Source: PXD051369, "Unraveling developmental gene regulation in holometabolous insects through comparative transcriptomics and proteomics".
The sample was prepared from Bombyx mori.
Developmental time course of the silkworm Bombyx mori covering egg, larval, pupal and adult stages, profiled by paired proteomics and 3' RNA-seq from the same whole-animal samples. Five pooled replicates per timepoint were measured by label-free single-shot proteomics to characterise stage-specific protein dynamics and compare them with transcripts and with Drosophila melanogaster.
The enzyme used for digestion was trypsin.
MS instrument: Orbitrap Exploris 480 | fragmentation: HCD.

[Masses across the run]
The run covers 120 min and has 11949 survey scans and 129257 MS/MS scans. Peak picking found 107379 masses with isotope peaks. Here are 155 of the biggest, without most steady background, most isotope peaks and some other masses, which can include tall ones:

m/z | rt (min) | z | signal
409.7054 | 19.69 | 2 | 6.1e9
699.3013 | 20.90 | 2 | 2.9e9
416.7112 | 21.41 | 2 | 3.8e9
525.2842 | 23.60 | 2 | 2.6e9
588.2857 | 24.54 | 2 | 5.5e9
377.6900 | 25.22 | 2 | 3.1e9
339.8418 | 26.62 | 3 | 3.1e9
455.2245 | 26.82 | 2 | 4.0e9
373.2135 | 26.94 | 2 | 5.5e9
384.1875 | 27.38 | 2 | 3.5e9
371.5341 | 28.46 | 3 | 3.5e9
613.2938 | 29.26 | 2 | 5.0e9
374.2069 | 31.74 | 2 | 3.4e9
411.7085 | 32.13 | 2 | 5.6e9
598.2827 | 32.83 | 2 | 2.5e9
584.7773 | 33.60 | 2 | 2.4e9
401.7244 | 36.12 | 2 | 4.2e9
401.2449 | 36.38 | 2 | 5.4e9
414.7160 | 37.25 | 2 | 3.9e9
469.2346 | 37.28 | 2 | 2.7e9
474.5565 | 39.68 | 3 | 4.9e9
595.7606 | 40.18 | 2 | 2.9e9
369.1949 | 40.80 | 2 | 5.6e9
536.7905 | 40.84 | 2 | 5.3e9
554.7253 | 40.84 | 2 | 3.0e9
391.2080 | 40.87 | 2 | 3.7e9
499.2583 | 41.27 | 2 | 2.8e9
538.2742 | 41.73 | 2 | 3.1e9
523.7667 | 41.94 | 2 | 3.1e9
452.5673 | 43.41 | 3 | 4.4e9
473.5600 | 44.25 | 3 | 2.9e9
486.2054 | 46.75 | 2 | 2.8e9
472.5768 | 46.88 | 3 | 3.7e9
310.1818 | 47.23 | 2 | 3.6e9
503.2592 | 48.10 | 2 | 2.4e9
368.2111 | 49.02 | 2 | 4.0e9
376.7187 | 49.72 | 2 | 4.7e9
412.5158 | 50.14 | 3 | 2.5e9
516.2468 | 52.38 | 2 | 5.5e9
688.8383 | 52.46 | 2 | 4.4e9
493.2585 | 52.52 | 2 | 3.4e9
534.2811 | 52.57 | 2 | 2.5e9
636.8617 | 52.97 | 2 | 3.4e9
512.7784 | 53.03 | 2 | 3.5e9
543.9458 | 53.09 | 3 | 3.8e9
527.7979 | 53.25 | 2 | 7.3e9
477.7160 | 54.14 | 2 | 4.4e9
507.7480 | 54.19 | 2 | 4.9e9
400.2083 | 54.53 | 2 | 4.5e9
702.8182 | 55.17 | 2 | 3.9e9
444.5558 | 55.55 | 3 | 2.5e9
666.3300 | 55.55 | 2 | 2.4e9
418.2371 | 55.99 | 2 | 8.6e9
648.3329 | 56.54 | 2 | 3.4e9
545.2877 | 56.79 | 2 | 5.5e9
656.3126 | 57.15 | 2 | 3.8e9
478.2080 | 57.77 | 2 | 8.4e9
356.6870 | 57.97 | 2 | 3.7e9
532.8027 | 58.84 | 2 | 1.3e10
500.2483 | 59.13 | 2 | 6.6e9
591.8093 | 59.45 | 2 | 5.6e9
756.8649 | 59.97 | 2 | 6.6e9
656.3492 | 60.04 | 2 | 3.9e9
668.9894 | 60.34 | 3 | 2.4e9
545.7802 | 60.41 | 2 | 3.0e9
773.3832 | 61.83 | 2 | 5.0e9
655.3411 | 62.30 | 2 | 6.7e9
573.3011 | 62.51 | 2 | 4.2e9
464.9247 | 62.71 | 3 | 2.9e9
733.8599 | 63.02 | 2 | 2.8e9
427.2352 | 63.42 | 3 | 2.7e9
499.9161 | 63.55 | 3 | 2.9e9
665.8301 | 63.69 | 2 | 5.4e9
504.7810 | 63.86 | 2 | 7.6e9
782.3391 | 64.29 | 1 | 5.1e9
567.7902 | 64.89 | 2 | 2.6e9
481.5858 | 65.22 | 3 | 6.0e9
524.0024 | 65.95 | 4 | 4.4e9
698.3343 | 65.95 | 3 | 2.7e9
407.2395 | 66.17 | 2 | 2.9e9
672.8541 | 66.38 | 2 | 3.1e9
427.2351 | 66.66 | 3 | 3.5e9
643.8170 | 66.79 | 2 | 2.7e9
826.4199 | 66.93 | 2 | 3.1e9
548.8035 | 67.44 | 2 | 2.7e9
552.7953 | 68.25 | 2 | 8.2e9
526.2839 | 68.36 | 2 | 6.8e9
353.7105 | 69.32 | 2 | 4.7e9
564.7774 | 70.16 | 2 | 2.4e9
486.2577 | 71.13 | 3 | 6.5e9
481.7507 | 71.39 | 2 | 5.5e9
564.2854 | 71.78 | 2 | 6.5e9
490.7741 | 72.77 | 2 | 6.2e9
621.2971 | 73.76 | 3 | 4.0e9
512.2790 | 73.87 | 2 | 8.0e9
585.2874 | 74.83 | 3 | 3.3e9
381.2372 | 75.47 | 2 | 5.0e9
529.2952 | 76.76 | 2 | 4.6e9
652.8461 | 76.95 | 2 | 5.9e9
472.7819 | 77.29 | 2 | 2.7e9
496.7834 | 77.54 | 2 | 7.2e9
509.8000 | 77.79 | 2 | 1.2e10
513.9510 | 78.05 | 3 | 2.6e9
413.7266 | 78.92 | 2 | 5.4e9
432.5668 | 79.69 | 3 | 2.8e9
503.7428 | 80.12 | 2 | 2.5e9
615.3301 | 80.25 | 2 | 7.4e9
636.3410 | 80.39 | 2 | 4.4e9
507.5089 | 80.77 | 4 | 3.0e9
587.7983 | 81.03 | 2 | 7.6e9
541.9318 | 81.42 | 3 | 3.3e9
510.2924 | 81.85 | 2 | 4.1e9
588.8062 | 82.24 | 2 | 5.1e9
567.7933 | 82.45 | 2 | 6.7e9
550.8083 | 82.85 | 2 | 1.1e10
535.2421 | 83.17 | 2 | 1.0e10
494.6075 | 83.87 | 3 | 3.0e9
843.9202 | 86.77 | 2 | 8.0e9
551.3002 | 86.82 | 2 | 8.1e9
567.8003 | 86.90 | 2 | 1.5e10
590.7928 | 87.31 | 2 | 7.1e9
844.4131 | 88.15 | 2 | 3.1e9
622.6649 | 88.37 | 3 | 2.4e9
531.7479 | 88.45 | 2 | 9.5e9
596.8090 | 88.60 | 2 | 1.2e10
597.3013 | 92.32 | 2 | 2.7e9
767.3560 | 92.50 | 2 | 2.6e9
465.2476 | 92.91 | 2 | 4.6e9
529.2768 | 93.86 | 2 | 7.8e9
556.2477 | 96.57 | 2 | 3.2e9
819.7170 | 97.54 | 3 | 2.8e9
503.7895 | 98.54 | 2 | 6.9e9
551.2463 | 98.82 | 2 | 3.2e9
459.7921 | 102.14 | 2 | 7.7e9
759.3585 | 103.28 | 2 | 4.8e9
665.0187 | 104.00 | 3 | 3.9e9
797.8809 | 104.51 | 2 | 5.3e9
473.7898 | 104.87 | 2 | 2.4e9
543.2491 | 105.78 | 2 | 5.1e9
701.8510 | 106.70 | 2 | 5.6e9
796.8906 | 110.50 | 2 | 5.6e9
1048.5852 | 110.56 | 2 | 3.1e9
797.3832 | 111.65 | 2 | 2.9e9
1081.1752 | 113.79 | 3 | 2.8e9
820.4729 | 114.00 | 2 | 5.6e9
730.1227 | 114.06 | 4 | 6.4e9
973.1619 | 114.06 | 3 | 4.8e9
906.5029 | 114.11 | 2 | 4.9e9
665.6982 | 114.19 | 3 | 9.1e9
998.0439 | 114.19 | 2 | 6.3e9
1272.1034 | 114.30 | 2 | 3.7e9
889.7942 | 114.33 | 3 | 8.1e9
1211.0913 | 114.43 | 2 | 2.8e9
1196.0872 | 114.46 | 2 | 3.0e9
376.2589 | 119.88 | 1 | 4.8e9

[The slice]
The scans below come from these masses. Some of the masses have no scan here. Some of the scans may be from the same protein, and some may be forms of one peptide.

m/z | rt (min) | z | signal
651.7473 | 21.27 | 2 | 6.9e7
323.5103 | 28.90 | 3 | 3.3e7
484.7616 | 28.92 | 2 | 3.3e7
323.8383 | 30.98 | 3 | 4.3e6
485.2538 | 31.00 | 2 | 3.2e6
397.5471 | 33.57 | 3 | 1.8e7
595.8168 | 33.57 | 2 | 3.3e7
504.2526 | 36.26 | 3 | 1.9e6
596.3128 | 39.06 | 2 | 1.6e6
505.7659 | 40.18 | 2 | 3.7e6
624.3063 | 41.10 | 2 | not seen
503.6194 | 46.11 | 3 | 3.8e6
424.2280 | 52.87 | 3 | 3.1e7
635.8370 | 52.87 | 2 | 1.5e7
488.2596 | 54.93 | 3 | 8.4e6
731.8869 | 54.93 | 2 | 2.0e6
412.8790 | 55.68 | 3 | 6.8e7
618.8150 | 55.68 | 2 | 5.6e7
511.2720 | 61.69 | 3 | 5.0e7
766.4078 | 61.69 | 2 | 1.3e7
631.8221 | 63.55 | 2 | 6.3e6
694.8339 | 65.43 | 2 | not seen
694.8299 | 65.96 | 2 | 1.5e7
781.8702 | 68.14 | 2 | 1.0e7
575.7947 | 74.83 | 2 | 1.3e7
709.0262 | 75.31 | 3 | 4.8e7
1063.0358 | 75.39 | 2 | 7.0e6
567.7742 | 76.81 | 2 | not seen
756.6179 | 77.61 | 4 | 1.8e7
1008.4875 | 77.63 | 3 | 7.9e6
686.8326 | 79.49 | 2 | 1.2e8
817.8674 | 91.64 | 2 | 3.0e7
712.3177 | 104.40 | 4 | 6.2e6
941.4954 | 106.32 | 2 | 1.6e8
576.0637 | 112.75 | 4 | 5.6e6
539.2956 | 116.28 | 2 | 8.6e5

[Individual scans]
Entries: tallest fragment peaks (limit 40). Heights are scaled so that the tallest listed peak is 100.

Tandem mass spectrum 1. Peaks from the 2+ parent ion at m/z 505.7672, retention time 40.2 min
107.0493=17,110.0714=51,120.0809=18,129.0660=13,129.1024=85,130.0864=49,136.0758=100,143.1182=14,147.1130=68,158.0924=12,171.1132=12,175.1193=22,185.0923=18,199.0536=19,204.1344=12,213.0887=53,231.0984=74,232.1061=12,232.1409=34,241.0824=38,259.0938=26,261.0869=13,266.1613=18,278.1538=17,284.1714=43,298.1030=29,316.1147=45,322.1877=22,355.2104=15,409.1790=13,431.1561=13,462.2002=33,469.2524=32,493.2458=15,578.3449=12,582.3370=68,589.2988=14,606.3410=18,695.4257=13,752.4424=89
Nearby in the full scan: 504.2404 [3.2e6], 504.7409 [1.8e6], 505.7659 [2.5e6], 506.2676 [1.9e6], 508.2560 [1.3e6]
Putative IDs: {"[+42.0106]-SEGIINAHK": "good"}
From: Ubiquitin carboxyl-terminal hydrolase (101746072, E5EVW1)
Matched peaks: y7 at 752.4424, y1-H2O at 129.1024, a2 at 231.0984, y1 at 147.1130, y5 at 582.3370, imm. H at 110.0714, y1-NH3 at 130.0864, b3 at 316.1147, y2 at 284.1714, b2-H2O at 241.0824, y4 at 469.2524, b3-H2O at 298.1030, b2 at 259.0938, y2-H2O at 266.1613, y3 at 355.2104, internal GI-CO at 143.1182, y6 at 695.4257, internal GI at 171.1132

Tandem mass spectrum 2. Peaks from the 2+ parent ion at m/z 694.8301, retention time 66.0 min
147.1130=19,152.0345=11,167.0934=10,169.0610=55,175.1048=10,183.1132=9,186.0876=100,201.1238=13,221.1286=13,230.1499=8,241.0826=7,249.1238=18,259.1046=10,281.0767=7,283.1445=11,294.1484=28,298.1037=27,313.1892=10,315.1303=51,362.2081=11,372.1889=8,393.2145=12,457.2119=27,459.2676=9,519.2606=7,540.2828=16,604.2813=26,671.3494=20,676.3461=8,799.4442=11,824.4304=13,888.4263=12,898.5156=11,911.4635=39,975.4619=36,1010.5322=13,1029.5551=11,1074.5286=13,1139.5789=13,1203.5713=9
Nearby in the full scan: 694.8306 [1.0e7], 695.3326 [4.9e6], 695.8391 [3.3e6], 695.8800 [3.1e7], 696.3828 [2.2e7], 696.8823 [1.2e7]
Putative IDs: {"GQEVSGNIFYM[+15.9949]K": "firm"}
From: Ubiquitin carboxyl-terminal hydrolase (101746072, E5EVW1)
Matched peaks: b2 at 186.0876, b2-NH3 at 169.0610, b3 at 315.1303, y8-CH4SO at 911.4635, y8 at 975.4619, y2 at 294.1484, b3-NH3 at 298.1037, y3 at 457.2119, y4 at 604.2813, y1 at 147.1130, y4-CH4SO at 540.2828, y9-CH4SO at 1010.5322, y7-CH4SO at 824.4304, y9 at 1074.5286, y10-CH4SO at 1139.5789, y3-CH4SO at 393.2145, y7 at 888.4263, internal SGN at 259.1046, y10 at 1203.5713, internal SGNI at 372.1889, y2-CH4SO at 230.1499

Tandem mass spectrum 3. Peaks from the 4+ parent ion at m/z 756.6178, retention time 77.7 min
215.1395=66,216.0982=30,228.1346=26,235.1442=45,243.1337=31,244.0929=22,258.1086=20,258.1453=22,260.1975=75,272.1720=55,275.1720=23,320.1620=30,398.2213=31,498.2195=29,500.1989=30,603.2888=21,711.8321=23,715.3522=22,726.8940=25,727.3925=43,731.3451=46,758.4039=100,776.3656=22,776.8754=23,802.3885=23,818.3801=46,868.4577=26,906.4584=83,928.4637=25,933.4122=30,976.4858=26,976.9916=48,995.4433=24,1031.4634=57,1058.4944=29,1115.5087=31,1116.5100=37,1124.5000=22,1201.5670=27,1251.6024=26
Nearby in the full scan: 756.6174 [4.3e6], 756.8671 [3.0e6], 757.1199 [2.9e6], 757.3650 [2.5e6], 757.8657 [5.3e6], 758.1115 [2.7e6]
Putative IDs: {"ELAQEGQTNTPSAEDPVNHHFISFVQK": "tentative"}
From: Ubiquitin carboxyl-terminal hydrolase (101746072, E5EVW1), if the peptide is right
Matched peaks: a2 at 215.1395, y17++ isotope at 976.9916, y12++ isotope at 727.3925, b2 at 243.1337, y17++ at 976.4858, y12++ at 726.8940, y2 at 275.1720, y2-NH3 at 258.1453

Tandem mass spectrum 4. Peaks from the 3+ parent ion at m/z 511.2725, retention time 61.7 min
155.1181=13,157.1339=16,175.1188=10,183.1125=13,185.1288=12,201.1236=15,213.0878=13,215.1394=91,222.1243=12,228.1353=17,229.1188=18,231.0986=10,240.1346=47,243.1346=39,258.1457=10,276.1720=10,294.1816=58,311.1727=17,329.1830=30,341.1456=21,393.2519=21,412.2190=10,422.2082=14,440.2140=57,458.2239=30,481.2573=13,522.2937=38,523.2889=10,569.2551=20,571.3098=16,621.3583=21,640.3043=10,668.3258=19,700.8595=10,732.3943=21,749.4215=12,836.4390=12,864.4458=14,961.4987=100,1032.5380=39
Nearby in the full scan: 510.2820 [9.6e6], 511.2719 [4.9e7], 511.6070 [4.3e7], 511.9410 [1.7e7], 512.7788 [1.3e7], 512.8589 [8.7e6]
Putative IDs: {"LEEKAPDQVEVFK": "firm"}
From: Translationally-controlled tumor protein homolog (Tctp, Q75VN3)
Matched peaks: y8 at 961.4987, a2 at 215.1394, y2 at 294.1816, internal PDQV at 440.2140, internal EK-H2O at 240.1346, y9 at 1032.5380, b2 at 243.1346, y4 at 522.2937, internal EEKA at 458.2239, internal EKA at 329.1830, y3 at 393.2519, y5 at 621.3583, internal PDQ at 341.1456, y6-NH3 at 732.3943, internal PDQVE at 569.2551, internal PDQVEV at 668.3258, internal VE at 229.1188, internal QV at 228.1353, internal EKA-H2O at 311.1727, b5 at 571.3098, internal VE-CO at 201.1236, y7 at 864.4458, internal PD at 213.0878, y8++ at 481.2573, y6 at 749.4215, internal EK at 258.1457, y12-H2O++ at 700.8595, internal KAPD at 412.2190, y2-H2O at 276.1720

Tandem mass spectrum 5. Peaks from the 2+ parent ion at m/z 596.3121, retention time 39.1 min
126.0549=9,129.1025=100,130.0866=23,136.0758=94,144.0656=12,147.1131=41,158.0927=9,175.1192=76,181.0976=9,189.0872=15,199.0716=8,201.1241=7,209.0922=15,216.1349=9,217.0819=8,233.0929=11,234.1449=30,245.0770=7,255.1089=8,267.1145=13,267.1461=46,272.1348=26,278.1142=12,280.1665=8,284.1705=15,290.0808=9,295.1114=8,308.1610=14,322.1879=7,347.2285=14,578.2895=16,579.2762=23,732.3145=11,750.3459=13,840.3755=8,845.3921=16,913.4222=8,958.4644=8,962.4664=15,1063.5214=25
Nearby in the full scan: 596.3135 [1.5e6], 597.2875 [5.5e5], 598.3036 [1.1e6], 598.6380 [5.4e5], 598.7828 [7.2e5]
Putative IDs: {"KTEEN[+0.9840]EILSK": "good"}
From: Ubiquitin carboxyl-terminal hydrolase (101746072, E5EVW1)
Matched peaks: y1-H2O at 129.1025, y1 at 147.1131, y2 at 234.1449, y9 at 1063.5214, y1-NH3 at 130.0866, b7 at 845.3921, y8 at 962.4664, y3 at 347.2285, b6 at 732.3145, y2-H2O at 216.1349, b8 at 958.4644

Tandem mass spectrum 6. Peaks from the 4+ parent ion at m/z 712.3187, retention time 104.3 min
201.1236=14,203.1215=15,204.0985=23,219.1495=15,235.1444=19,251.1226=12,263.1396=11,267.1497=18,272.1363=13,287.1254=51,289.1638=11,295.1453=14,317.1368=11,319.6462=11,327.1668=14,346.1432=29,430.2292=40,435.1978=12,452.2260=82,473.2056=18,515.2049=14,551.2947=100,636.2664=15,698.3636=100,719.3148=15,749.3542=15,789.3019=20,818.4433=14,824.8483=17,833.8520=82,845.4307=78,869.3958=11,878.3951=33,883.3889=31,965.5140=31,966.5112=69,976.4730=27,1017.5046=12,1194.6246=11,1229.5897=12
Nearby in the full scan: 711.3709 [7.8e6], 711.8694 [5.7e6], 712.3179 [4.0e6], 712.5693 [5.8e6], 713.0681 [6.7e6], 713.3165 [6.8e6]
Putative IDs: no reliable match

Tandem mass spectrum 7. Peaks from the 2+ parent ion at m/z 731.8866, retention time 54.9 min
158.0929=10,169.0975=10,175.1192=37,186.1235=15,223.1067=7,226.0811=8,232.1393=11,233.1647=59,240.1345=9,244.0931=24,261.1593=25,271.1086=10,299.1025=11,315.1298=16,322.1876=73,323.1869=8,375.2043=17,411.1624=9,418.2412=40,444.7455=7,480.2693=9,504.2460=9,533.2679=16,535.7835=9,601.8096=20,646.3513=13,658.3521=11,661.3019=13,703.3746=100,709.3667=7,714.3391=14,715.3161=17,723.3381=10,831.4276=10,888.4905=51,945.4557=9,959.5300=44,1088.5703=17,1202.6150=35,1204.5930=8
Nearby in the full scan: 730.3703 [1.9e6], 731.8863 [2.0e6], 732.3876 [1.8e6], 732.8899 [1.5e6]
Putative IDs: {"FLNEAK[+57.0215]GLDATAR": "fair"}
From: Ubiquitin carboxyl-terminal hydrolase (101746072, E5EVW1), if the peptide is right
Matched peaks: y7 at 703.3746, a2 at 233.1647, y8 at 888.4905, y9 at 959.5300, y4 at 418.2412, y1 at 175.1192, y11 at 1202.6150, b2 at 261.1593, internal NE at 244.0931, y11++ at 601.8096, y10 at 1088.5703, b3 at 375.2043, y5 at 533.2679, internal NEA at 315.1298, y6 at 646.3513, y12++ at 658.3521, y1-NH3 at 158.0929, y9++ at 480.2693, y10-H2O++ at 535.7835, b4 at 504.2460, internal NE-H2O at 226.0811, y8++ at 444.7455

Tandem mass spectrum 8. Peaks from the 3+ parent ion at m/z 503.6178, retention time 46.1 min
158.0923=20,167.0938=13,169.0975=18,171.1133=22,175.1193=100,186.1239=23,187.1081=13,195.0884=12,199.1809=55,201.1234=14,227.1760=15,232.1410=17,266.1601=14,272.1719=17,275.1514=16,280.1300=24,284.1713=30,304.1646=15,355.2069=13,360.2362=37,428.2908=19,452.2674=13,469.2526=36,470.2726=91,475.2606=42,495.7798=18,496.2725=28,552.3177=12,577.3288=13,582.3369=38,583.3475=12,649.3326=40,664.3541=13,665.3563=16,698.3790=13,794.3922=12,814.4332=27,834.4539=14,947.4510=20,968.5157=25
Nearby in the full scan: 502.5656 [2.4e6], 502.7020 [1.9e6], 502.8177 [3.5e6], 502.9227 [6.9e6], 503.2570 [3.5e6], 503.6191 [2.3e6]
Compared with scan 1, this peptide measures about 498.31 Da heavier. Recurring here: scan 1's y2, y3, y4 and y5. Shifted by that mass: that scan's b3 to 814.4332 (b7 here).
Putative IDs: {"LLEK[+57.0215]SEGIINAHK": "fair"}
From: Ubiquitin carboxyl-terminal hydrolase (101746072, E5EVW1), if the peptide is right
Matched peaks: a2 at 199.1809, y5 at 582.3369, y4 at 469.2526, y2 at 284.1713, b7 at 814.4332, y9 at 968.5157, b2 at 227.1760, y2-H2O at 266.1601, y10++ at 577.3288, y3 at 355.2069, y12++ at 698.3790

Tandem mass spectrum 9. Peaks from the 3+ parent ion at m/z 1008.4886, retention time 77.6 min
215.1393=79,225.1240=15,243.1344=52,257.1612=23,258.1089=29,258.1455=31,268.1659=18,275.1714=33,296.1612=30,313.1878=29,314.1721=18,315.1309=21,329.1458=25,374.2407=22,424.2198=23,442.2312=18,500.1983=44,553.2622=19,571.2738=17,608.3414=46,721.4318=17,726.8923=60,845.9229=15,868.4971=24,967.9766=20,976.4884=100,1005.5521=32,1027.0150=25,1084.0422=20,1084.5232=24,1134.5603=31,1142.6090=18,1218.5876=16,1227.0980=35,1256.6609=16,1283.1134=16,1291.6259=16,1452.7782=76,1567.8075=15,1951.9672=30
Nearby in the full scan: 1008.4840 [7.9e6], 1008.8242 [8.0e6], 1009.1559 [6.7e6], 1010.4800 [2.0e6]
Putative IDs: {"ELAQEGQTNTPSAEDPVNHHFISFVQK": "firm"}
From: Ubiquitin carboxyl-terminal hydrolase (101746072, E5EVW1)
Matched peaks: y17++ at 976.4884, a2 at 215.1393, y12 at 1452.7782, y12++ at 726.8923, b2 at 243.1344, y5 at 608.3414, internal PSAED at 500.1983, y22++ at 1227.0980, y2 at 275.1714, y8 at 1005.5521, y20++ at 1134.5603, y2-NH3 at 258.1455, b3-H2O at 296.1612, y17 at 1951.9672, internal QE at 258.1089, internal LAQ at 313.1878, y18++ at 1027.0150, internal AQE at 329.1458, y7 at 868.4971, b4-H2O at 424.2198, y2-H2O at 257.1612, y3 at 374.2407, internal QEG at 315.1309, y19++ at 1084.0422, y17-NH3++ at 967.9766, b5-H2O at 553.2622, b3 at 314.1721, y9 at 1142.6090, b4 at 442.2312, y6 at 721.4318, b5 at 571.2738, y22-NH3++ at 1218.5876, y10 at 1256.6609, y23-NH3++ at 1283.1134, y23++ at 1291.6259, y13 at 1567.8075, b2-H2O at 225.1240

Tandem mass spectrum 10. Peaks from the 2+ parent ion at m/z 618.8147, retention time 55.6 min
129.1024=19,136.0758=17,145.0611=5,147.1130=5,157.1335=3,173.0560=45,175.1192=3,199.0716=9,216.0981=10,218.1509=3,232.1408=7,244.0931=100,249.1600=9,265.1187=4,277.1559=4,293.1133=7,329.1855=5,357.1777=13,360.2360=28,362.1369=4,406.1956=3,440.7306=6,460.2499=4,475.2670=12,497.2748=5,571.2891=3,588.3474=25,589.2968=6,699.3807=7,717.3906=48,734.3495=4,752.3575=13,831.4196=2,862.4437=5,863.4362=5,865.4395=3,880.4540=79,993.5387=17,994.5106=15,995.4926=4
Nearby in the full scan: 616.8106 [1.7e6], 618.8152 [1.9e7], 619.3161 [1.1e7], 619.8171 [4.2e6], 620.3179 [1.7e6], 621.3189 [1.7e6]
Putative IDs: {"DGALYELDGRK": "firm"}
From: Ubiquitin carboxyl-terminal hydrolase (101746072, E5EVW1)
Matched peaks: b3 at 244.0931, y7 at 880.4540, y6 at 717.3906, b2 at 173.0560, y3 at 360.2360, y5 at 588.3474, y1-H2O at 129.1024, imm. Y at 136.0758, y8 at 993.5387, b4 at 357.1777, y4 at 475.2670, a3 at 216.0981, internal LY-CO at 249.1600, y6-H2O at 699.3807, internal YE at 293.1133, y7++ at 440.7306, a2 at 145.0611, y8++ at 497.2748, y1 at 147.1130, y7-H2O at 862.4437, internal LY at 277.1559, internal YE-CO at 265.1187, internal LYE at 406.1956

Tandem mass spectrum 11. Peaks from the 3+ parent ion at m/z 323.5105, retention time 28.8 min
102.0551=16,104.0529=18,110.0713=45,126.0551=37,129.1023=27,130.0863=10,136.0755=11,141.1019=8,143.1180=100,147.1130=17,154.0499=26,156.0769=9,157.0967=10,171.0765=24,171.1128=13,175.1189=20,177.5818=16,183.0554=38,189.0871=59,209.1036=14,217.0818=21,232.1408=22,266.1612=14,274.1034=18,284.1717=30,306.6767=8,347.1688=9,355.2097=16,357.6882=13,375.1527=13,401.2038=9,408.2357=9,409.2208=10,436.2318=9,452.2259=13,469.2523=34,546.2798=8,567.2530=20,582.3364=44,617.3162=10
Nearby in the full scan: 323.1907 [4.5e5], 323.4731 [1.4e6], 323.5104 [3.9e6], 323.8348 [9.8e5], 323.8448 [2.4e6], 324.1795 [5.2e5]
Against scan 1, this peptide measures about 42.01 Da lighter. Shared peaks include scan 1's y1, y2, y3, y4 and y5. Shifted by that mass: that scan's b2 to 217.0818, b3 to 274.1034.
Putative IDs: {"SEGIINAHK": "firm"}
From: Ubiquitin carboxyl-terminal hydrolase (101746072, E5EVW1)
Matched peaks: a2 at 189.0871, imm. H at 110.0713, y5 at 582.3364, y4 at 469.2523, y2 at 284.1717, y1-H2O at 129.1023, b2 at 217.0818, b3 at 274.1034, y1 at 147.1130, y3 at 355.2097, imm. E at 102.0551, y2-H2O at 266.1612, y4-NH3 at 452.2259, y1-NH3 at 130.0863, internal INAH at 436.2318

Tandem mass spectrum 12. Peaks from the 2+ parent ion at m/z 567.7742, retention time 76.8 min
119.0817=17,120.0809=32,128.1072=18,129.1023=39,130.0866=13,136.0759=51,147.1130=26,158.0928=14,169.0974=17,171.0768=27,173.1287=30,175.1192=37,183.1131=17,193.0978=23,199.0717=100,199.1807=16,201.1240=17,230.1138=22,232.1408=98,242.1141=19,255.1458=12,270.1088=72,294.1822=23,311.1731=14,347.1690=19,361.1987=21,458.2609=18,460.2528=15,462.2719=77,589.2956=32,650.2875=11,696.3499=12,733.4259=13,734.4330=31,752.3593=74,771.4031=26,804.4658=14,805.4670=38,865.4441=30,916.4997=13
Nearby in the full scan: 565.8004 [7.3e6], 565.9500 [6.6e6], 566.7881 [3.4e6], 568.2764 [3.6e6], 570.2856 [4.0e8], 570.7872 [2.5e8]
Putative IDs: {"[+26.0157]-DGALYELDGR": "good"}
From: Ubiquitin carboxyl-terminal hydrolase (101746072, E5EVW1)
Matched peaks: b2 at 199.0717, y2 at 232.1408, y6 at 752.3593, b3 at 270.1088, imm. Y at 136.0759, y1 at 175.1192, y5 at 589.2956, y7 at 865.4441, a2 at 171.0768, y3 at 347.1690, a3 at 242.1141, y4 at 460.2528, y1-NH3 at 158.0928

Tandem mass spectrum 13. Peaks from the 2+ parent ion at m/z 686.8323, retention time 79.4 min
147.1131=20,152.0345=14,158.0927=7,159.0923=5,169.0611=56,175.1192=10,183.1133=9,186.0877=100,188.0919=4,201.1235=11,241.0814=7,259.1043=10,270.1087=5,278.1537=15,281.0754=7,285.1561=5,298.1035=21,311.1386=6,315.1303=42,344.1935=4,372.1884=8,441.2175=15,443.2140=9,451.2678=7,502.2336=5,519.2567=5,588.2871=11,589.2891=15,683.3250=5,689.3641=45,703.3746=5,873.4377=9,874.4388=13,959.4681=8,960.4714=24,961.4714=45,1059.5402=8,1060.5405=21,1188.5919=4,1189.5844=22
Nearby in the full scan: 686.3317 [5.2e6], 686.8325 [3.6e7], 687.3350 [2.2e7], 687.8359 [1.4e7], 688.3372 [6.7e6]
Compared with scan 2, the neutral mass is about 16.00 Da lighter. Shared peaks include scan 2's b2, b3 and y1. Moved by the same mass: scan 2's y2 to 278.1537, y3 to 441.2175, y4 to 588.2871, y8 to 959.4681.
Putative IDs: {"GQEVSGNIFYMK": "firm"}
From: Ubiquitin carboxyl-terminal hydrolase (101746072, E5EVW1)
Matched peaks: b2 at 186.0877, b2-NH3 at 169.0611, b3 at 315.1303, b3-NH3 at 298.1035, y1 at 147.1131, y2 at 278.1537, y3 at 441.2175, y4 at 588.2871, internal SGN at 259.1043, internal SGNI at 372.1884, y8 at 959.4681, a2 at 158.0927, internal FY at 311.1386, internal GNI at 285.1561

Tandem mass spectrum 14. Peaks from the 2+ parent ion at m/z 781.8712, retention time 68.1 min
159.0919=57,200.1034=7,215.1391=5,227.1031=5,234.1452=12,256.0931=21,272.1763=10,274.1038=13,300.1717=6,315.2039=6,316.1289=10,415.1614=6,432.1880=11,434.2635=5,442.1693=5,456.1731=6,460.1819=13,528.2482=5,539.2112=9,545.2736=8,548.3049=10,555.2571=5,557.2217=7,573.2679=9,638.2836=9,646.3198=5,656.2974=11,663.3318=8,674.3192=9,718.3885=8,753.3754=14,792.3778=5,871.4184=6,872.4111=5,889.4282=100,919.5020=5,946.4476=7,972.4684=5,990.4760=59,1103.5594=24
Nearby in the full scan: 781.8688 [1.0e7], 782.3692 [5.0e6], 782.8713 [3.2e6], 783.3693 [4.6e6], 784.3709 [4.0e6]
Putative IDs: {"GSEWLTPEDNTVSK": "firm"}
From: protein-tyrosine-phosphatase (A0A8R1WPE9)
Matched peaks: y8 at 889.4282, y9 at 990.4760, imm. W at 159.0919, y10 at 1103.5594, b3-H2O at 256.0931, b3 at 274.1038, b4 at 460.1819, y2 at 234.1452, a4 at 432.1880, internal WL-CO at 272.1763, internal EW at 316.1289, y5 at 548.3049, b6 at 674.3192, b5 at 573.2679, a5 at 545.2736, y6 at 663.3318, internal PEDNT at 557.2217, internal WL at 300.1717, internal PEDN at 456.1731, y8-H2O at 871.4184, y3-H2O at 315.2039, y9-H2O at 972.4684, internal PE at 227.1031, a6 at 646.3198, internal LT at 215.1391, y7 at 792.3778, y4 at 434.2635, b5-H2O at 555.2571, b4-H2O at 442.1693

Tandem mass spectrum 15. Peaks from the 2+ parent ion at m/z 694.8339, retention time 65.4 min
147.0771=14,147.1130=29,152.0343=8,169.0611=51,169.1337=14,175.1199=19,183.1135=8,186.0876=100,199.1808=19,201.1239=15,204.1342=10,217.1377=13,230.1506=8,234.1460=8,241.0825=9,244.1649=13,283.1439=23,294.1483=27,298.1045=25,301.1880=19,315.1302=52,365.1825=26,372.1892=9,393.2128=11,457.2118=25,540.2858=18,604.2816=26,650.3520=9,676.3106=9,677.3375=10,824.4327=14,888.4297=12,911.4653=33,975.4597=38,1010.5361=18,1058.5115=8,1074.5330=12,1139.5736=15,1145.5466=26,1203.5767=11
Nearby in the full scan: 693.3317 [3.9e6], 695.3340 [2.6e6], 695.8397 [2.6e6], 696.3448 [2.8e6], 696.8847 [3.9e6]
Same precursor as scan 2. Shared peaks include scan 2's y1, y2, y3, y4, y7, y8, y9 and y10.
Putative IDs: {"GQEVSGNIFYM[+15.9949]K": "good"}
From: Ubiquitin carboxyl-terminal hydrolase (101746072, E5EVW1)
Matched peaks: b2 at 186.0876, b3 at 315.1302, b2-NH3 at 169.0611, y8 at 975.4597, y8-CH4SO at 911.4653, y1 at 147.1130, y2 at 294.1483, y4 at 604.2816, b3-NH3 at 298.1045, y3 at 457.2118, y4-CH4SO at 540.2858, y9-CH4SO at 1010.5361, y10-CH4SO at 1139.5736, y7-CH4SO at 824.4327, y9 at 1074.5330, y7 at 888.4297, y3-CH4SO at 393.2128, y10 at 1203.5767, internal SGNI at 372.1892, y2-CH4SO at 230.1506

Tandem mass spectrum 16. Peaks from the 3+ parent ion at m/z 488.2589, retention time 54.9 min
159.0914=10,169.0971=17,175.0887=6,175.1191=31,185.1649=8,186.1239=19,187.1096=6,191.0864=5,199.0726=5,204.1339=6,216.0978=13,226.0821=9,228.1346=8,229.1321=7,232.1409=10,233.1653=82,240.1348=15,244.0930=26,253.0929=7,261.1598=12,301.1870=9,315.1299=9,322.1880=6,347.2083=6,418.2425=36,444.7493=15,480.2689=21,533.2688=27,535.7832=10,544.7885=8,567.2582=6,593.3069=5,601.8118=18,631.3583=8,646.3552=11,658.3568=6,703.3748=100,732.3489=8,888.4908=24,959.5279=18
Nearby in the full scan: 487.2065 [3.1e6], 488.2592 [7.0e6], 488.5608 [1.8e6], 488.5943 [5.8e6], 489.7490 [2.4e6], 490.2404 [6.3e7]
Putative IDs: {"FLNEAK[+57.0215]GLDATAR": "fair"}
From: Ubiquitin carboxyl-terminal hydrolase (101746072, E5EVW1), if the peptide is right
Matched peaks: y7 at 703.3748, a2 at 233.1653, y4 at 418.2425, y1 at 175.1191, y5 at 533.2688, internal NE at 244.0930, y8 at 888.4908, y9++ at 480.2689, y9 at 959.5279, y11++ at 601.8118, y8++ at 444.7493, internal NE-CO at 216.0978, b2 at 261.1598, y6 at 646.3552, y10-H2O++ at 535.7832, internal NEA at 315.1299, internal NE-H2O at 226.0821, y10++ at 544.7885, internal LN at 228.1346, y2-NH3 at 229.1321, y12++ at 658.3568, y3 at 347.2083

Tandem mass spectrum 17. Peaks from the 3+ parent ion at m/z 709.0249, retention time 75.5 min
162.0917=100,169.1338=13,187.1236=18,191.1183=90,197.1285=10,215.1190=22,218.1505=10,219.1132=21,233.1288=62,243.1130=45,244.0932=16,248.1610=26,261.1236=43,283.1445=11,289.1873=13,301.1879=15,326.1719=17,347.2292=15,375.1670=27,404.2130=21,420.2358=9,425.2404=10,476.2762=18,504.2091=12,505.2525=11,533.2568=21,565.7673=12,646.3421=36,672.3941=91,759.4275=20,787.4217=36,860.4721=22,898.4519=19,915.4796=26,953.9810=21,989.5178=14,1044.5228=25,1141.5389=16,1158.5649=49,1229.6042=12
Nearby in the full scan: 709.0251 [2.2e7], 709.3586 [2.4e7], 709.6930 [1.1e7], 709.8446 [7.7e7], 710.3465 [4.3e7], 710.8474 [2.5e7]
Putative IDs: {"AFPVNHGPTSQETLLEDAAK": "good"}
From: Ubiquitin carboxyl-terminal hydrolase (101746072, E5EVW1)
Matched peaks: a2 at 191.1183, y6 at 646.3421, y8 at 860.4721, y4 at 404.2130, b2 at 219.1132, y5 at 533.2568, y18++ at 953.9810, y7 at 759.4275, y9 at 989.5178, y3 at 289.1873, internal PVNHG at 505.2525, y2 at 218.1505

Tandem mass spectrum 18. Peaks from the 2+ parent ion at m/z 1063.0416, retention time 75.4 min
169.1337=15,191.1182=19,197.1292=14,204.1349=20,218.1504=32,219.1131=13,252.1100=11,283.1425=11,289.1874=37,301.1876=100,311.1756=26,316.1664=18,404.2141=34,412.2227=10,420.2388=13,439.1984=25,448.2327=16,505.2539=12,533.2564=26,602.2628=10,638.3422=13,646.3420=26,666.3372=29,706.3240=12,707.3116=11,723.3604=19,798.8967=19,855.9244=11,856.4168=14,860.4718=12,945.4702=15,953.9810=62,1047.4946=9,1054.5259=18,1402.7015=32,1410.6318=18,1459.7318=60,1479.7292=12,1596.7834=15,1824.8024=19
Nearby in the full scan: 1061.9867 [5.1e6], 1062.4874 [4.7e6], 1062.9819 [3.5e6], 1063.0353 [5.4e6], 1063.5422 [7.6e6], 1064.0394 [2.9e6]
The same neutral mass as scan 17, at another charge and at about the same time. Shared peaks include that scan's b2, y2, y3, y4, y5, y6, y8 and y18++.
Putative IDs: {"AFPVNHGPTSQETLLEDAAK": "good"}
From: Ubiquitin carboxyl-terminal hydrolase (101746072, E5EVW1)
Matched peaks: y18++ at 953.9810, y14 at 1459.7318, y3 at 289.1874, y4 at 404.2141, y13 at 1402.7015, y2 at 218.1504, b6 at 666.3372, y5 at 533.2564, y6 at 646.3420, a2 at 191.1182, b7 at 723.3604, y15++ at 798.8967, p-NH3++ at 1054.5259, b3 at 316.1664, internal PVNH at 448.2327, y15 at 1596.7834, internal PV-CO at 169.1337, internal PV at 197.1292, a6 at 638.3422, b2 at 219.1131, b7-NH3 at 706.3240, y8 at 860.4718, internal PVNHG at 505.2539, b14 at 1479.7292, internal NH at 252.1100, y16++ at 855.9244

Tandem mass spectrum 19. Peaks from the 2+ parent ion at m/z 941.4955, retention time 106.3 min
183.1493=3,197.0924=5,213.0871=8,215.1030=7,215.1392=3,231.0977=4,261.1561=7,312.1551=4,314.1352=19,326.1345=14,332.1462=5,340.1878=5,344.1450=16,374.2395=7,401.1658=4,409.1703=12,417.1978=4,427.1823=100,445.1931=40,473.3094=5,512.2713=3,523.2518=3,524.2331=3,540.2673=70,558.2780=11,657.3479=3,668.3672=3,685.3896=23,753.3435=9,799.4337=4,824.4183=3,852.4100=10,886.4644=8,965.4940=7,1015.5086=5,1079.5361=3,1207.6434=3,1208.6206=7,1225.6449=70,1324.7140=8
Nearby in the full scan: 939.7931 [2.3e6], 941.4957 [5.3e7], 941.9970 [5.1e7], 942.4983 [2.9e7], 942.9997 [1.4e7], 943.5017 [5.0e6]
Putative IDs: {"[+42.0106]-ATETLVPLESNPDVLNK": "firm"}
From: Ubiquitin carboxyl-terminal hydrolase (101746072, E5EVW1)
Matched peaks: b4-H2O at 427.1823, b5-H2O at 540.2673, y11 at 1225.6449, b4 at 445.1931, y6 at 685.3896, internal TET-H2O at 314.1352, b3 at 344.1450, b3-H2O at 326.1345, b5 at 558.2780, y12 at 1324.7140, internal PD at 213.0871, y8 at 886.4644, y3 at 374.2395, y11-NH3 at 1208.6206, y2 at 261.1561, b2 at 215.1030, b2-H2O at 197.0924, y9 at 1015.5086, internal TET at 332.1462, internal PLE at 340.1878, y4 at 473.3094, internal PDV at 312.1551, y7 at 799.4337, a4 at 417.1978, internal TE at 231.0977, y6-NH3 at 668.3672, y11-H2O at 1207.6434, b6 at 657.3479, internal TL at 215.1392

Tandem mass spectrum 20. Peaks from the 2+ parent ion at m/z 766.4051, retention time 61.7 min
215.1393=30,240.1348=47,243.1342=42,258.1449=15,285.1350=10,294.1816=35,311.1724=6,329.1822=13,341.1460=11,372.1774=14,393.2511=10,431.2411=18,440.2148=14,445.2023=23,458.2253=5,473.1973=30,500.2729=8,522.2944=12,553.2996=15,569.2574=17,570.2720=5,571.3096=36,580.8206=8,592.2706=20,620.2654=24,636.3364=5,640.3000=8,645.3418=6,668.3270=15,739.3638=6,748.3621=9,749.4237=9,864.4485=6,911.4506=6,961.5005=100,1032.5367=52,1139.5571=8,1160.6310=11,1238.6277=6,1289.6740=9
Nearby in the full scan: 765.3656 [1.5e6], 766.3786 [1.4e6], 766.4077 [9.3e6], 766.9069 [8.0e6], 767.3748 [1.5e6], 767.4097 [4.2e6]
Same neutral mass as scan 4, in a different charge state and at about the same time. Shared peaks include scan 4's b5, y2, y3, y4, y6, y7, y8 and y9.
Putative IDs: {"LEEKAPDQVEVFK": "firm"}
From: Translationally-controlled tumor protein homolog (Tctp, Q75VN3)
Matched peaks: y8 at 961.5005, y9 at 1032.5367, internal EK-H2O at 240.1348, b2 at 243.1342, b5 at 571.3096, y2 at 294.1816, a2 at 215.1393, internal PDQVE at 569.2574, internal PDQVEV at 668.3270, internal EK at 258.1449, b5-H2O at 553.2996, b3 at 372.1774, internal PDQV at 440.2148, internal EKA at 329.1822, y4 at 522.2944, internal PDQ at 341.1460, y10 at 1160.6310, y3 at 393.2511, y11 at 1289.6740, y6 at 749.4237, y10++ at 580.8206, b10 at 1139.5571, b4 at 500.2729, b8 at 911.4506, b11 at 1238.6277, y11++ at 645.3418, y7 at 864.4485, internal EKA-H2O at 311.1724, internal EEKA at 458.2253, y11-H2O++ at 636.3364

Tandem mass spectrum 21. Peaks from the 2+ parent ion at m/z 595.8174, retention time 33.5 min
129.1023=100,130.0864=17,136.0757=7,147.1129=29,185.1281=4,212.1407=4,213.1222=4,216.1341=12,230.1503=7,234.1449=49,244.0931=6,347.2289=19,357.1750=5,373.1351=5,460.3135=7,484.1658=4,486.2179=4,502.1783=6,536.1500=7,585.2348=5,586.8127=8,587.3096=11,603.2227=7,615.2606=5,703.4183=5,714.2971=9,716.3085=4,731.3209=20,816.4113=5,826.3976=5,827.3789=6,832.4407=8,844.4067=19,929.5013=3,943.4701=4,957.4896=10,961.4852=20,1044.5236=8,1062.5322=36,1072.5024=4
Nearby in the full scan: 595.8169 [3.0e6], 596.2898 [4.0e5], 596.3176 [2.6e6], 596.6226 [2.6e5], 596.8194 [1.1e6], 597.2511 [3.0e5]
Relative to scan 5, the neutral mass is about 0.99 Da lighter. The peaks in common include scan 5's y1, y2 and y3. Moved by the same mass: that scan's b6 to 731.3209, b7 to 844.4067, b8 to 957.4896, y8 to 961.4852, y9 to 1062.5322.
Putative IDs: {"KTEENEILSK": "firm"}
From: Ubiquitin carboxyl-terminal hydrolase (101746072, E5EVW1)
Matched peaks: y1-H2O at 129.1023, y2 at 234.1449, y9 at 1062.5322, y1 at 147.1129, y8 at 961.4852, b6 at 731.3209, y3 at 347.2289, b7 at 844.4067, y1-NH3 at 130.0864, y2-H2O at 216.1341, p-NH3++ at 587.3096, b8 at 957.4896, b6-NH3 at 714.2971, p-H2O++ at 586.8127, b9 at 1044.5236, y7 at 832.4407, y4 at 460.3135, b2 at 230.1503, internal EENE at 502.1783, internal EN at 244.0931, b7-NH3 at 827.3789, internal NEI at 357.1750, a7 at 816.4113, b7-H2O at 826.3976, internal EEN at 373.1351, y8-H2O at 943.4701, b2-H2O at 212.1407, b2-NH3 at 213.1222, internal ENEI at 486.2179

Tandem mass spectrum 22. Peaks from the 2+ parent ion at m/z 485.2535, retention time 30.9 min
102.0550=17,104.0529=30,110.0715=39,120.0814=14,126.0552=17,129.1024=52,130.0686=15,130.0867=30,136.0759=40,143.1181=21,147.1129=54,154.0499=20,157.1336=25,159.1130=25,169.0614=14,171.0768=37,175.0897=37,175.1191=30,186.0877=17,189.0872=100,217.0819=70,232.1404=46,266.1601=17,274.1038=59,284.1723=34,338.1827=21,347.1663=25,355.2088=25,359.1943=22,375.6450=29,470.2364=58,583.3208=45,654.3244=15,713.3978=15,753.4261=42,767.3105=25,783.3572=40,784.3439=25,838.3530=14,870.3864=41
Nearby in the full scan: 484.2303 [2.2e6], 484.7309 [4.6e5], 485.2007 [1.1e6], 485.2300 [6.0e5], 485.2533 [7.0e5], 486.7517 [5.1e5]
Relative to scan 11, the neutral mass is about 0.98 Da heavier. Shared peaks include that scan's b2, b3, y1, y2 and y3. Moved by the same mass: that scan's y4 to 470.2364, y5 to 583.3208.
Putative IDs: {"SEGIIN[+0.9840]AHK": "firm"}
From: Ubiquitin carboxyl-terminal hydrolase (101746072, E5EVW1)
Matched peaks: a2 at 189.0872, b2 at 217.0819, b3 at 274.1038, y4 at 470.2364, y1 at 147.1129, y1-H2O at 129.1024, y5 at 583.3208, y7 at 753.4261, imm. H at 110.0715, y2 at 284.1723, y1-NH3 at 130.0867, y3 at 355.2088, y3-NH3 at 338.1827, imm. E at 102.0550, y2-H2O at 266.1601

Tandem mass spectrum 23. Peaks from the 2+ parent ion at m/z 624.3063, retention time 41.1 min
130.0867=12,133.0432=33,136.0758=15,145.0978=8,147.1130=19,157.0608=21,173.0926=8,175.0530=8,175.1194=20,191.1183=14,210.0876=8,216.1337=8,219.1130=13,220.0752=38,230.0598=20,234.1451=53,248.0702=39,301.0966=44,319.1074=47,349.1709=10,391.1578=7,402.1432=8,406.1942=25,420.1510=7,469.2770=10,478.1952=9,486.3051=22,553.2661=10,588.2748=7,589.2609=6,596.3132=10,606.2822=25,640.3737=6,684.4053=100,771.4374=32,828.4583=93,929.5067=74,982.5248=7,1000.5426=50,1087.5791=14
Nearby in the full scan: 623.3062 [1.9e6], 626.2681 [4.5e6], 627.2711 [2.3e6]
Putative IDs: {"C[+57.0215]SATGSPTPTIR": "firm"}
From: protein-tyrosine-phosphatase (A0A8R1WPE9)
Matched peaks: y6 at 684.4053, y8 at 828.4583, y9 at 929.5067, y10 at 1000.5426, b3 at 319.1074, b3-H2O at 301.0966, b2 at 248.0702, a2 at 220.0752, a1 at 133.0432, y7 at 771.4374, y4 at 486.3051, b2-H2O at 230.0598, y1 at 175.1194, y11 at 1087.5791, y4-NH3 at 469.2770, b4-H2O at 402.1432, internal AT-CO at 145.0978, internal AT at 173.0926, y10-H2O at 982.5248, b4 at 420.1510

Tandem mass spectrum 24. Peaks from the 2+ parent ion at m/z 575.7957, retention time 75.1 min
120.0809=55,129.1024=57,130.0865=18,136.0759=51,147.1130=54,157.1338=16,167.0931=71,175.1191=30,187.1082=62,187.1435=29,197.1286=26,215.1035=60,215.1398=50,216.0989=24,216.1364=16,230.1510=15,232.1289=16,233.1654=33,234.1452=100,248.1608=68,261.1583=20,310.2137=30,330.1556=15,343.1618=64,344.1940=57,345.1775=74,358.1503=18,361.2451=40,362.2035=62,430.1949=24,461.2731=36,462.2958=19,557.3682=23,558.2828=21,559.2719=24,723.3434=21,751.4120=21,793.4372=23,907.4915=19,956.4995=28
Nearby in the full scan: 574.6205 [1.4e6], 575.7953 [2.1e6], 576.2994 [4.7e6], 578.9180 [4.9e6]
Putative IDs: no reliable match

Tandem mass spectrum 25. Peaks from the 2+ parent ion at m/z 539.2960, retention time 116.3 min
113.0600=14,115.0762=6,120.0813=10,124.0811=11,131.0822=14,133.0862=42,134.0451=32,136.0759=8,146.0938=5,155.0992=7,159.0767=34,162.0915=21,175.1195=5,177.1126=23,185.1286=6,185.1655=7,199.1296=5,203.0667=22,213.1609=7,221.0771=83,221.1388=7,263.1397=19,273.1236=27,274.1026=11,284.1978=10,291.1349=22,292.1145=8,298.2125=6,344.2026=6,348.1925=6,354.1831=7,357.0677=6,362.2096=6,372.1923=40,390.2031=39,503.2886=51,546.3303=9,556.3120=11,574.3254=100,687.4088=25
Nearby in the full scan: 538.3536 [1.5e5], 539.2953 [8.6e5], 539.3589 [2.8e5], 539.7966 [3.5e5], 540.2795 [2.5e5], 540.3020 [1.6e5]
Putative IDs: {"[+42.0106]-FTVIALVASD": "good"}
From: Ubiquitin carboxyl-terminal hydrolase (101746072, E5EVW1)
Matched peaks: b5 at 574.3254, y2 at 221.0771, b4 at 503.2886, b3-H2O at 372.1923, b3 at 390.2031, internal AS at 159.0767, y1 at 134.0451, b2-H2O at 273.1236, b6 at 687.4088, y2-H2O at 203.0667, b2 at 291.1349, a1 at 162.0915, a2 at 263.1397, internal AS-CO at 131.0822, b5-H2O at 556.3120, y3-H2O at 274.1026, imm. F at 120.0813, internal VIA at 284.1978, a5 at 546.3303, y3 at 292.1145, internal VI at 213.1609, internal VI-CO at 185.1655, internal IA at 185.1286, internal IAL at 298.2125, a3 at 362.2096

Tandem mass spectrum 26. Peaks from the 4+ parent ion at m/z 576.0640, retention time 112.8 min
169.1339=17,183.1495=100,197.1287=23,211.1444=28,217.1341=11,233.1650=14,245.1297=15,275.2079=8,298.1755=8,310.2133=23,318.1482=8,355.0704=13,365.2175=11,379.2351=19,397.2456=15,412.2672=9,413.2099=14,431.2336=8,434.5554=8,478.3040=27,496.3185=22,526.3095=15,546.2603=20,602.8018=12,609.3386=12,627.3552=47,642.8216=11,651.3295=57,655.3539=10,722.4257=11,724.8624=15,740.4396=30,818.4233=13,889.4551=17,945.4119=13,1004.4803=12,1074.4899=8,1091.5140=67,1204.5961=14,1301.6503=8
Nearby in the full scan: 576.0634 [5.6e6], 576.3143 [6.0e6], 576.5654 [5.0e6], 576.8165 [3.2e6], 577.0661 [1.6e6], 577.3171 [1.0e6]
Putative IDs: {"PVLSVMLLFPISDAYENHKK": "firm"}
From: Ubiquitin carboxyl-terminal hydrolase (101746072, E5EVW1)
Matched peaks: internal PI-CO at 183.1495, y9 at 1091.5140, y11++ at 651.3295, b6 at 627.3552, b7 at 740.4396, internal PI at 211.1444, b5-H2O at 478.3040, b3 at 310.2133, b2 at 197.1287, b5 at 496.3185, y9++ at 546.2603, b4-H2O at 379.2351, a2 at 169.1339, y7 at 889.4551, y4 at 526.3095, y12++ at 724.8624, b4 at 397.2456, internal FP at 245.1297, y10 at 1204.5961, y6 at 818.4233, b6-H2O at 609.3386, y8 at 1004.4803, y10++ at 602.8018, y11-NH3++ at 642.8216, b7-H2O at 722.4257, internal FP-CO at 217.1341, y5 at 655.3539, y3 at 412.2672, y9-NH3 at 1074.4899, internal LSVM at 431.2336, y11+++ at 434.5554, y11 at 1301.6503, internal PIS at 298.1755, internal SVM at 318.1482, y2 at 275.2079

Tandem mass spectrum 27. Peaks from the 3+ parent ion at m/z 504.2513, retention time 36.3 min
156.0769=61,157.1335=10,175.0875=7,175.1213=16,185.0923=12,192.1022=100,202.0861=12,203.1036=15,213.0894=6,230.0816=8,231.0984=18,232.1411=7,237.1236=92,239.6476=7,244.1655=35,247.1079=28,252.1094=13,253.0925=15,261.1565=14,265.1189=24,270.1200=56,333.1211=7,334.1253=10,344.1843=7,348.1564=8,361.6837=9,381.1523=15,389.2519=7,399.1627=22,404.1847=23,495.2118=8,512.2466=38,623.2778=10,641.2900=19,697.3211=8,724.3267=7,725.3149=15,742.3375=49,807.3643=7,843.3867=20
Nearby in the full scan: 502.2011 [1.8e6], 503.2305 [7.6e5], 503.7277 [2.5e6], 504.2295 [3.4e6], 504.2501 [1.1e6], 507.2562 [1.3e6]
Putative IDs: not identified

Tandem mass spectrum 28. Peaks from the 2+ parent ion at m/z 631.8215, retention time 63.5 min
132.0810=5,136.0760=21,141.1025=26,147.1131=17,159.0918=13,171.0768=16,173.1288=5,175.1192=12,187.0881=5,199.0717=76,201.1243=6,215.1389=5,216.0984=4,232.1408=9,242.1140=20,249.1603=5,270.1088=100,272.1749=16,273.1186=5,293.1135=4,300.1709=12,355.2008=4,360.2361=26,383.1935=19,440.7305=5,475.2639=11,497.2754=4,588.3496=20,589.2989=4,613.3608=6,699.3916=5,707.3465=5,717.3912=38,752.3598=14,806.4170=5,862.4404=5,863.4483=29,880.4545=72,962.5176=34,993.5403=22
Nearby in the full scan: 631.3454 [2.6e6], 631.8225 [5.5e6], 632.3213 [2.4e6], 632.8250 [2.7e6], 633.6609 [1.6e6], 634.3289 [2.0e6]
Against scan 10, this peptide measures about 26.01 Da heavier. Recurring here: scan 10's y3, y4, y5, y6, y7, y7++, y8 and y8++. Shifted by that mass: scan 10's b2 to 199.0717, b3 to 270.1088, b4 to 383.1935.
Putative IDs: {"[+26.0157]-DGALYELDGRK": "good"}
From: Ubiquitin carboxyl-terminal hydrolase (101746072, E5EVW1)
Matched peaks: b3 at 270.1088, b2 at 199.0717, y7 at 880.4545, y6 at 717.3912, y3 at 360.2361, y8 at 993.5403, imm. Y at 136.0760, a3 at 242.1140, y5 at 588.3496, b4 at 383.1935, y1 at 147.1131, a2 at 171.0768, y4 at 475.2639, y7++ at 440.7305, y7-H2O at 862.4404, internal YE at 293.1135, y8++ at 497.2754, a4 at 355.2008

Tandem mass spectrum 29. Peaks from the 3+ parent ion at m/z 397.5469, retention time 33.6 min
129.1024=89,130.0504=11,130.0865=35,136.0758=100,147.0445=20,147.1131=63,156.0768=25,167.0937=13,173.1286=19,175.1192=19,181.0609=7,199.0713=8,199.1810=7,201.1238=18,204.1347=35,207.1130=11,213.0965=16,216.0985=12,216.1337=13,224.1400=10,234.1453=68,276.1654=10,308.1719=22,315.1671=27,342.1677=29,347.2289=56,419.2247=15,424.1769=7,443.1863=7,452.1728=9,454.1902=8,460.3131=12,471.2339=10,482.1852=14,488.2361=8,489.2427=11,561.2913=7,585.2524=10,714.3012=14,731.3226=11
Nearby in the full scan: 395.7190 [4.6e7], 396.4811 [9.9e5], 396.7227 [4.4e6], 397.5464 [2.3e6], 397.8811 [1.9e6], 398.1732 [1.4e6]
The same neutral mass as scan 21, in a different charge state and at about the same time. Recurring here: scan 21's b6, y1, y2, y3 and y4.
Putative IDs: {"KTEENEILSK": "firm"}
From: Ubiquitin carboxyl-terminal hydrolase (101746072, E5EVW1)
Matched peaks: y1-H2O at 129.1024, y2 at 234.1453, y1 at 147.1131, y3 at 347.2289, y1-NH3 at 130.0865, b3-NH3 at 342.1677, b6-NH3 at 714.3012, y2-H2O at 216.1337, y4 at 460.3131, b6 at 731.3226, b5-NH3 at 585.2524, b4 at 488.2361

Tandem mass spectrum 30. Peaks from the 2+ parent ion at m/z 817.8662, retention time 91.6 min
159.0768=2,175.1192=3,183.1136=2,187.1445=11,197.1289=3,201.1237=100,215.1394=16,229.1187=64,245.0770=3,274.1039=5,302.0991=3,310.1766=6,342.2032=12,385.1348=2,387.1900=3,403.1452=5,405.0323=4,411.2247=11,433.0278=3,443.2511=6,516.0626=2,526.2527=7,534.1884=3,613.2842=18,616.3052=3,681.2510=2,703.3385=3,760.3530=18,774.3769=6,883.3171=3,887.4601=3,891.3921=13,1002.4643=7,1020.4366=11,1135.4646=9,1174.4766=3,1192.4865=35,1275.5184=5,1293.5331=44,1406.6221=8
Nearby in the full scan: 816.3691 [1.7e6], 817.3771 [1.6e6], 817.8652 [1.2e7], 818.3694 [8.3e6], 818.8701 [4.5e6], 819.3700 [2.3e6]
Putative IDs: {"DIITGDEMFSDTYK": "firm"}
From: Translationally-controlled tumor protein homolog (Tctp, Q75VN3)
Matched peaks: a2 at 201.1237, b2 at 229.1187, y11 at 1293.5331, y10 at 1192.4865, y6 at 760.3530, y5 at 613.2842, internal IT at 215.1394, y7 at 891.3921, b3 at 342.2032, y8 at 1020.4366, internal IT-CO at 187.1445, y3 at 411.2247, y9 at 1135.4646, y12 at 1406.6221, y4 at 526.2527, b4 at 443.2511, y2 at 310.1766, internal TGD at 274.1039, internal TGDE at 403.1452, y11-H2O at 1275.5184, internal ITGD at 387.1900, internal GDE at 302.0991, internal DE at 245.0770, y10-H2O at 1174.4766, internal IT-H2O at 197.1289, internal TG at 159.0768

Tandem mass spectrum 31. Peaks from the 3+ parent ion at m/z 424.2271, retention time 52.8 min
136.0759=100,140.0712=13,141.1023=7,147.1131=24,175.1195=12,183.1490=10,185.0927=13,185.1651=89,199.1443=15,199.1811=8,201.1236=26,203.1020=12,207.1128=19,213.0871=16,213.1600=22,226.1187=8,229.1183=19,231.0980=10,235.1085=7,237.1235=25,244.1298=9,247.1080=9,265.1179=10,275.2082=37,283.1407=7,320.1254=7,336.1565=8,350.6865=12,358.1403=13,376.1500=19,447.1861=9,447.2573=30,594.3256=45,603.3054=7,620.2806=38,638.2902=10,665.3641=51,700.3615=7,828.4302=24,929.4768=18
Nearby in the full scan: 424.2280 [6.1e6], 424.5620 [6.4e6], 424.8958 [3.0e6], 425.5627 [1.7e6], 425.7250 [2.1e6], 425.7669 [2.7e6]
Putative IDs: {"LVETYAFGDKK": "firm"}
From: Translationally-controlled tumor protein homolog (Tctp, Q75VN3)
Matched peaks: imm. Y at 136.0759, a2 at 185.1651, y6 at 665.3641, y5 at 594.3256, y2 at 275.2082, y4 at 447.2573, internal VE-CO at 201.1236, internal TY-CO at 237.1235, y7 at 828.4302, y1 at 147.1131, b2 at 213.1600, internal VE at 229.1183, internal YA-CO at 207.1128, y8 at 929.4768, internal ET-H2O at 213.0871, internal ET-CO at 203.1020, internal ET at 231.0980, internal TY at 265.1179, internal DK at 244.1298, internal TY-H2O at 247.1080, internal TYA at 336.1565, internal YA at 235.1085, internal FGD at 320.1254

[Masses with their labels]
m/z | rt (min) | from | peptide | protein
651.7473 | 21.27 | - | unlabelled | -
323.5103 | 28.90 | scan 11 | SEGIINAHK | Ubiquitin carboxyl-terminal hydrolase (E5EVW1)
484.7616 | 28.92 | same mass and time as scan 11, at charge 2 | SEGIINAHK | Ubiquitin carboxyl-terminal hydrolase (E5EVW1)
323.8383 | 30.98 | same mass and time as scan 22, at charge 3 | SEGIIN[+0.9840]AHK | Ubiquitin carboxyl-terminal hydrolase (E5EVW1)
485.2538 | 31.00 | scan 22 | SEGIIN[+0.9840]AHK | Ubiquitin carboxyl-terminal hydrolase (E5EVW1)
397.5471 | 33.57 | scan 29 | KTEENEILSK | Ubiquitin carboxyl-terminal hydrolase (E5EVW1)
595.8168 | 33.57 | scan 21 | KTEENEILSK | Ubiquitin carboxyl-terminal hydrolase (E5EVW1)
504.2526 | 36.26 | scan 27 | unlabelled | -
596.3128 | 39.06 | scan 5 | KTEEN[+0.9840]EILSK | Ubiquitin carboxyl-terminal hydrolase (E5EVW1)
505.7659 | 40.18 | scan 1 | [+42.0106]-SEGIINAHK | Ubiquitin carboxyl-terminal hydrolase (E5EVW1)
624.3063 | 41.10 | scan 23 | C[+57.0215]SATGSPTPTIR | protein-tyrosine-phosphatase (A0A8R1WPE9)
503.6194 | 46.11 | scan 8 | LLEK[+57.0215]SEGIINAHK (uncertain) | Ubiquitin carboxyl-terminal hydrolase (E5EVW1), if the peptide is right
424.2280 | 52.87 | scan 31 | LVETYAFGDKK | Tctp
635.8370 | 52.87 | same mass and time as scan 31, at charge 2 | LVETYAFGDKK | Tctp
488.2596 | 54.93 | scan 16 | FLNEAK[+57.0215]GLDATAR (uncertain) | Ubiquitin carboxyl-terminal hydrolase (E5EVW1), if the peptide is right
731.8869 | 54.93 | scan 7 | FLNEAK[+57.0215]GLDATAR (uncertain) | Ubiquitin carboxyl-terminal hydrolase (E5EVW1), if the peptide is right
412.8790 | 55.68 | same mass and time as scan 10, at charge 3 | DGALYELDGRK | Ubiquitin carboxyl-terminal hydrolase (E5EVW1)
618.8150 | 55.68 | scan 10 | DGALYELDGRK | Ubiquitin carboxyl-terminal hydrolase (E5EVW1)
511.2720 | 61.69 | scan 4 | LEEKAPDQVEVFK | Tctp
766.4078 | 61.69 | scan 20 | LEEKAPDQVEVFK | Tctp
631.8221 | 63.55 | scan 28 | [+26.0157]-DGALYELDGRK | Ubiquitin carboxyl-terminal hydrolase (E5EVW1)
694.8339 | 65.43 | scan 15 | GQEVSGNIFYM[+15.9949]K | Ubiquitin carboxyl-terminal hydrolase (E5EVW1)
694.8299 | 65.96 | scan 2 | GQEVSGNIFYM[+15.9949]K | Ubiquitin carboxyl-terminal hydrolase (E5EVW1)
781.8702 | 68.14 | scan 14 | GSEWLTPEDNTVSK | protein-tyrosine-phosphatase (A0A8R1WPE9)
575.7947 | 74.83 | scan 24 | unlabelled | -
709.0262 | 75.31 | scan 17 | AFPVNHGPTSQETLLEDAAK | Ubiquitin carboxyl-terminal hydrolase (E5EVW1)
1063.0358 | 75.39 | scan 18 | AFPVNHGPTSQETLLEDAAK | Ubiquitin carboxyl-terminal hydrolase (E5EVW1)
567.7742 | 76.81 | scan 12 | [+26.0157]-DGALYELDGR | Ubiquitin carboxyl-terminal hydrolase (E5EVW1)
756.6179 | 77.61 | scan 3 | ELAQEGQTNTPSAEDPVNHHFISFVQK (uncertain) | Ubiquitin carboxyl-terminal hydrolase (E5EVW1), if the peptide is right
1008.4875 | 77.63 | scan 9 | ELAQEGQTNTPSAEDPVNHHFISFVQK | Ubiquitin carboxyl-terminal hydrolase (E5EVW1)
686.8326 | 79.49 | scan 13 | GQEVSGNIFYMK | Ubiquitin carboxyl-terminal hydrolase (E5EVW1)
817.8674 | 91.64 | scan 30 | DIITGDEMFSDTYK | Tctp
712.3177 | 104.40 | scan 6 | unlabelled | -
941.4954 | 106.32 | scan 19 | [+42.0106]-ATETLVPLESNPDVLNK | Ubiquitin carboxyl-terminal hydrolase (E5EVW1)
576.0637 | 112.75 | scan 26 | PVLSVMLLFPISDAYENHKK | Ubiquitin carboxyl-terminal hydrolase (E5EVW1)
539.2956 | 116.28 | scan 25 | [+42.0106]-FTVIALVASD | Ubiquitin carboxyl-terminal hydrolase (E5EVW1)

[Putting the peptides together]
- Scans 1, 2, 5, 9, 10, 11, 12, 13, 15, 17, 18, 19, 21, 22, 25, 26, 28 and 29: 10 peptides of Ubiquitin carboxyl-terminal hydrolase (101746072, E5EVW1). These scans cover residues 2-18, 48-88, 140-206 and 221-230 of its 230 residues. Scans 3, 7, 8 and 16 may belong here too.
- Scans 4, 20, 30 and 31: 3 peptides of Translationally-controlled tumor protein homolog (Tctp, Q75VN3). These scans cover residues 6-19, 74-84 and 101-113 of its 172 residues.
- Scans 14 and 23: 2 peptides of protein-tyrosine-phosphatase (A0A8R1WPE9). These scans cover residues 51-62 and 66-79 of its 210 residues.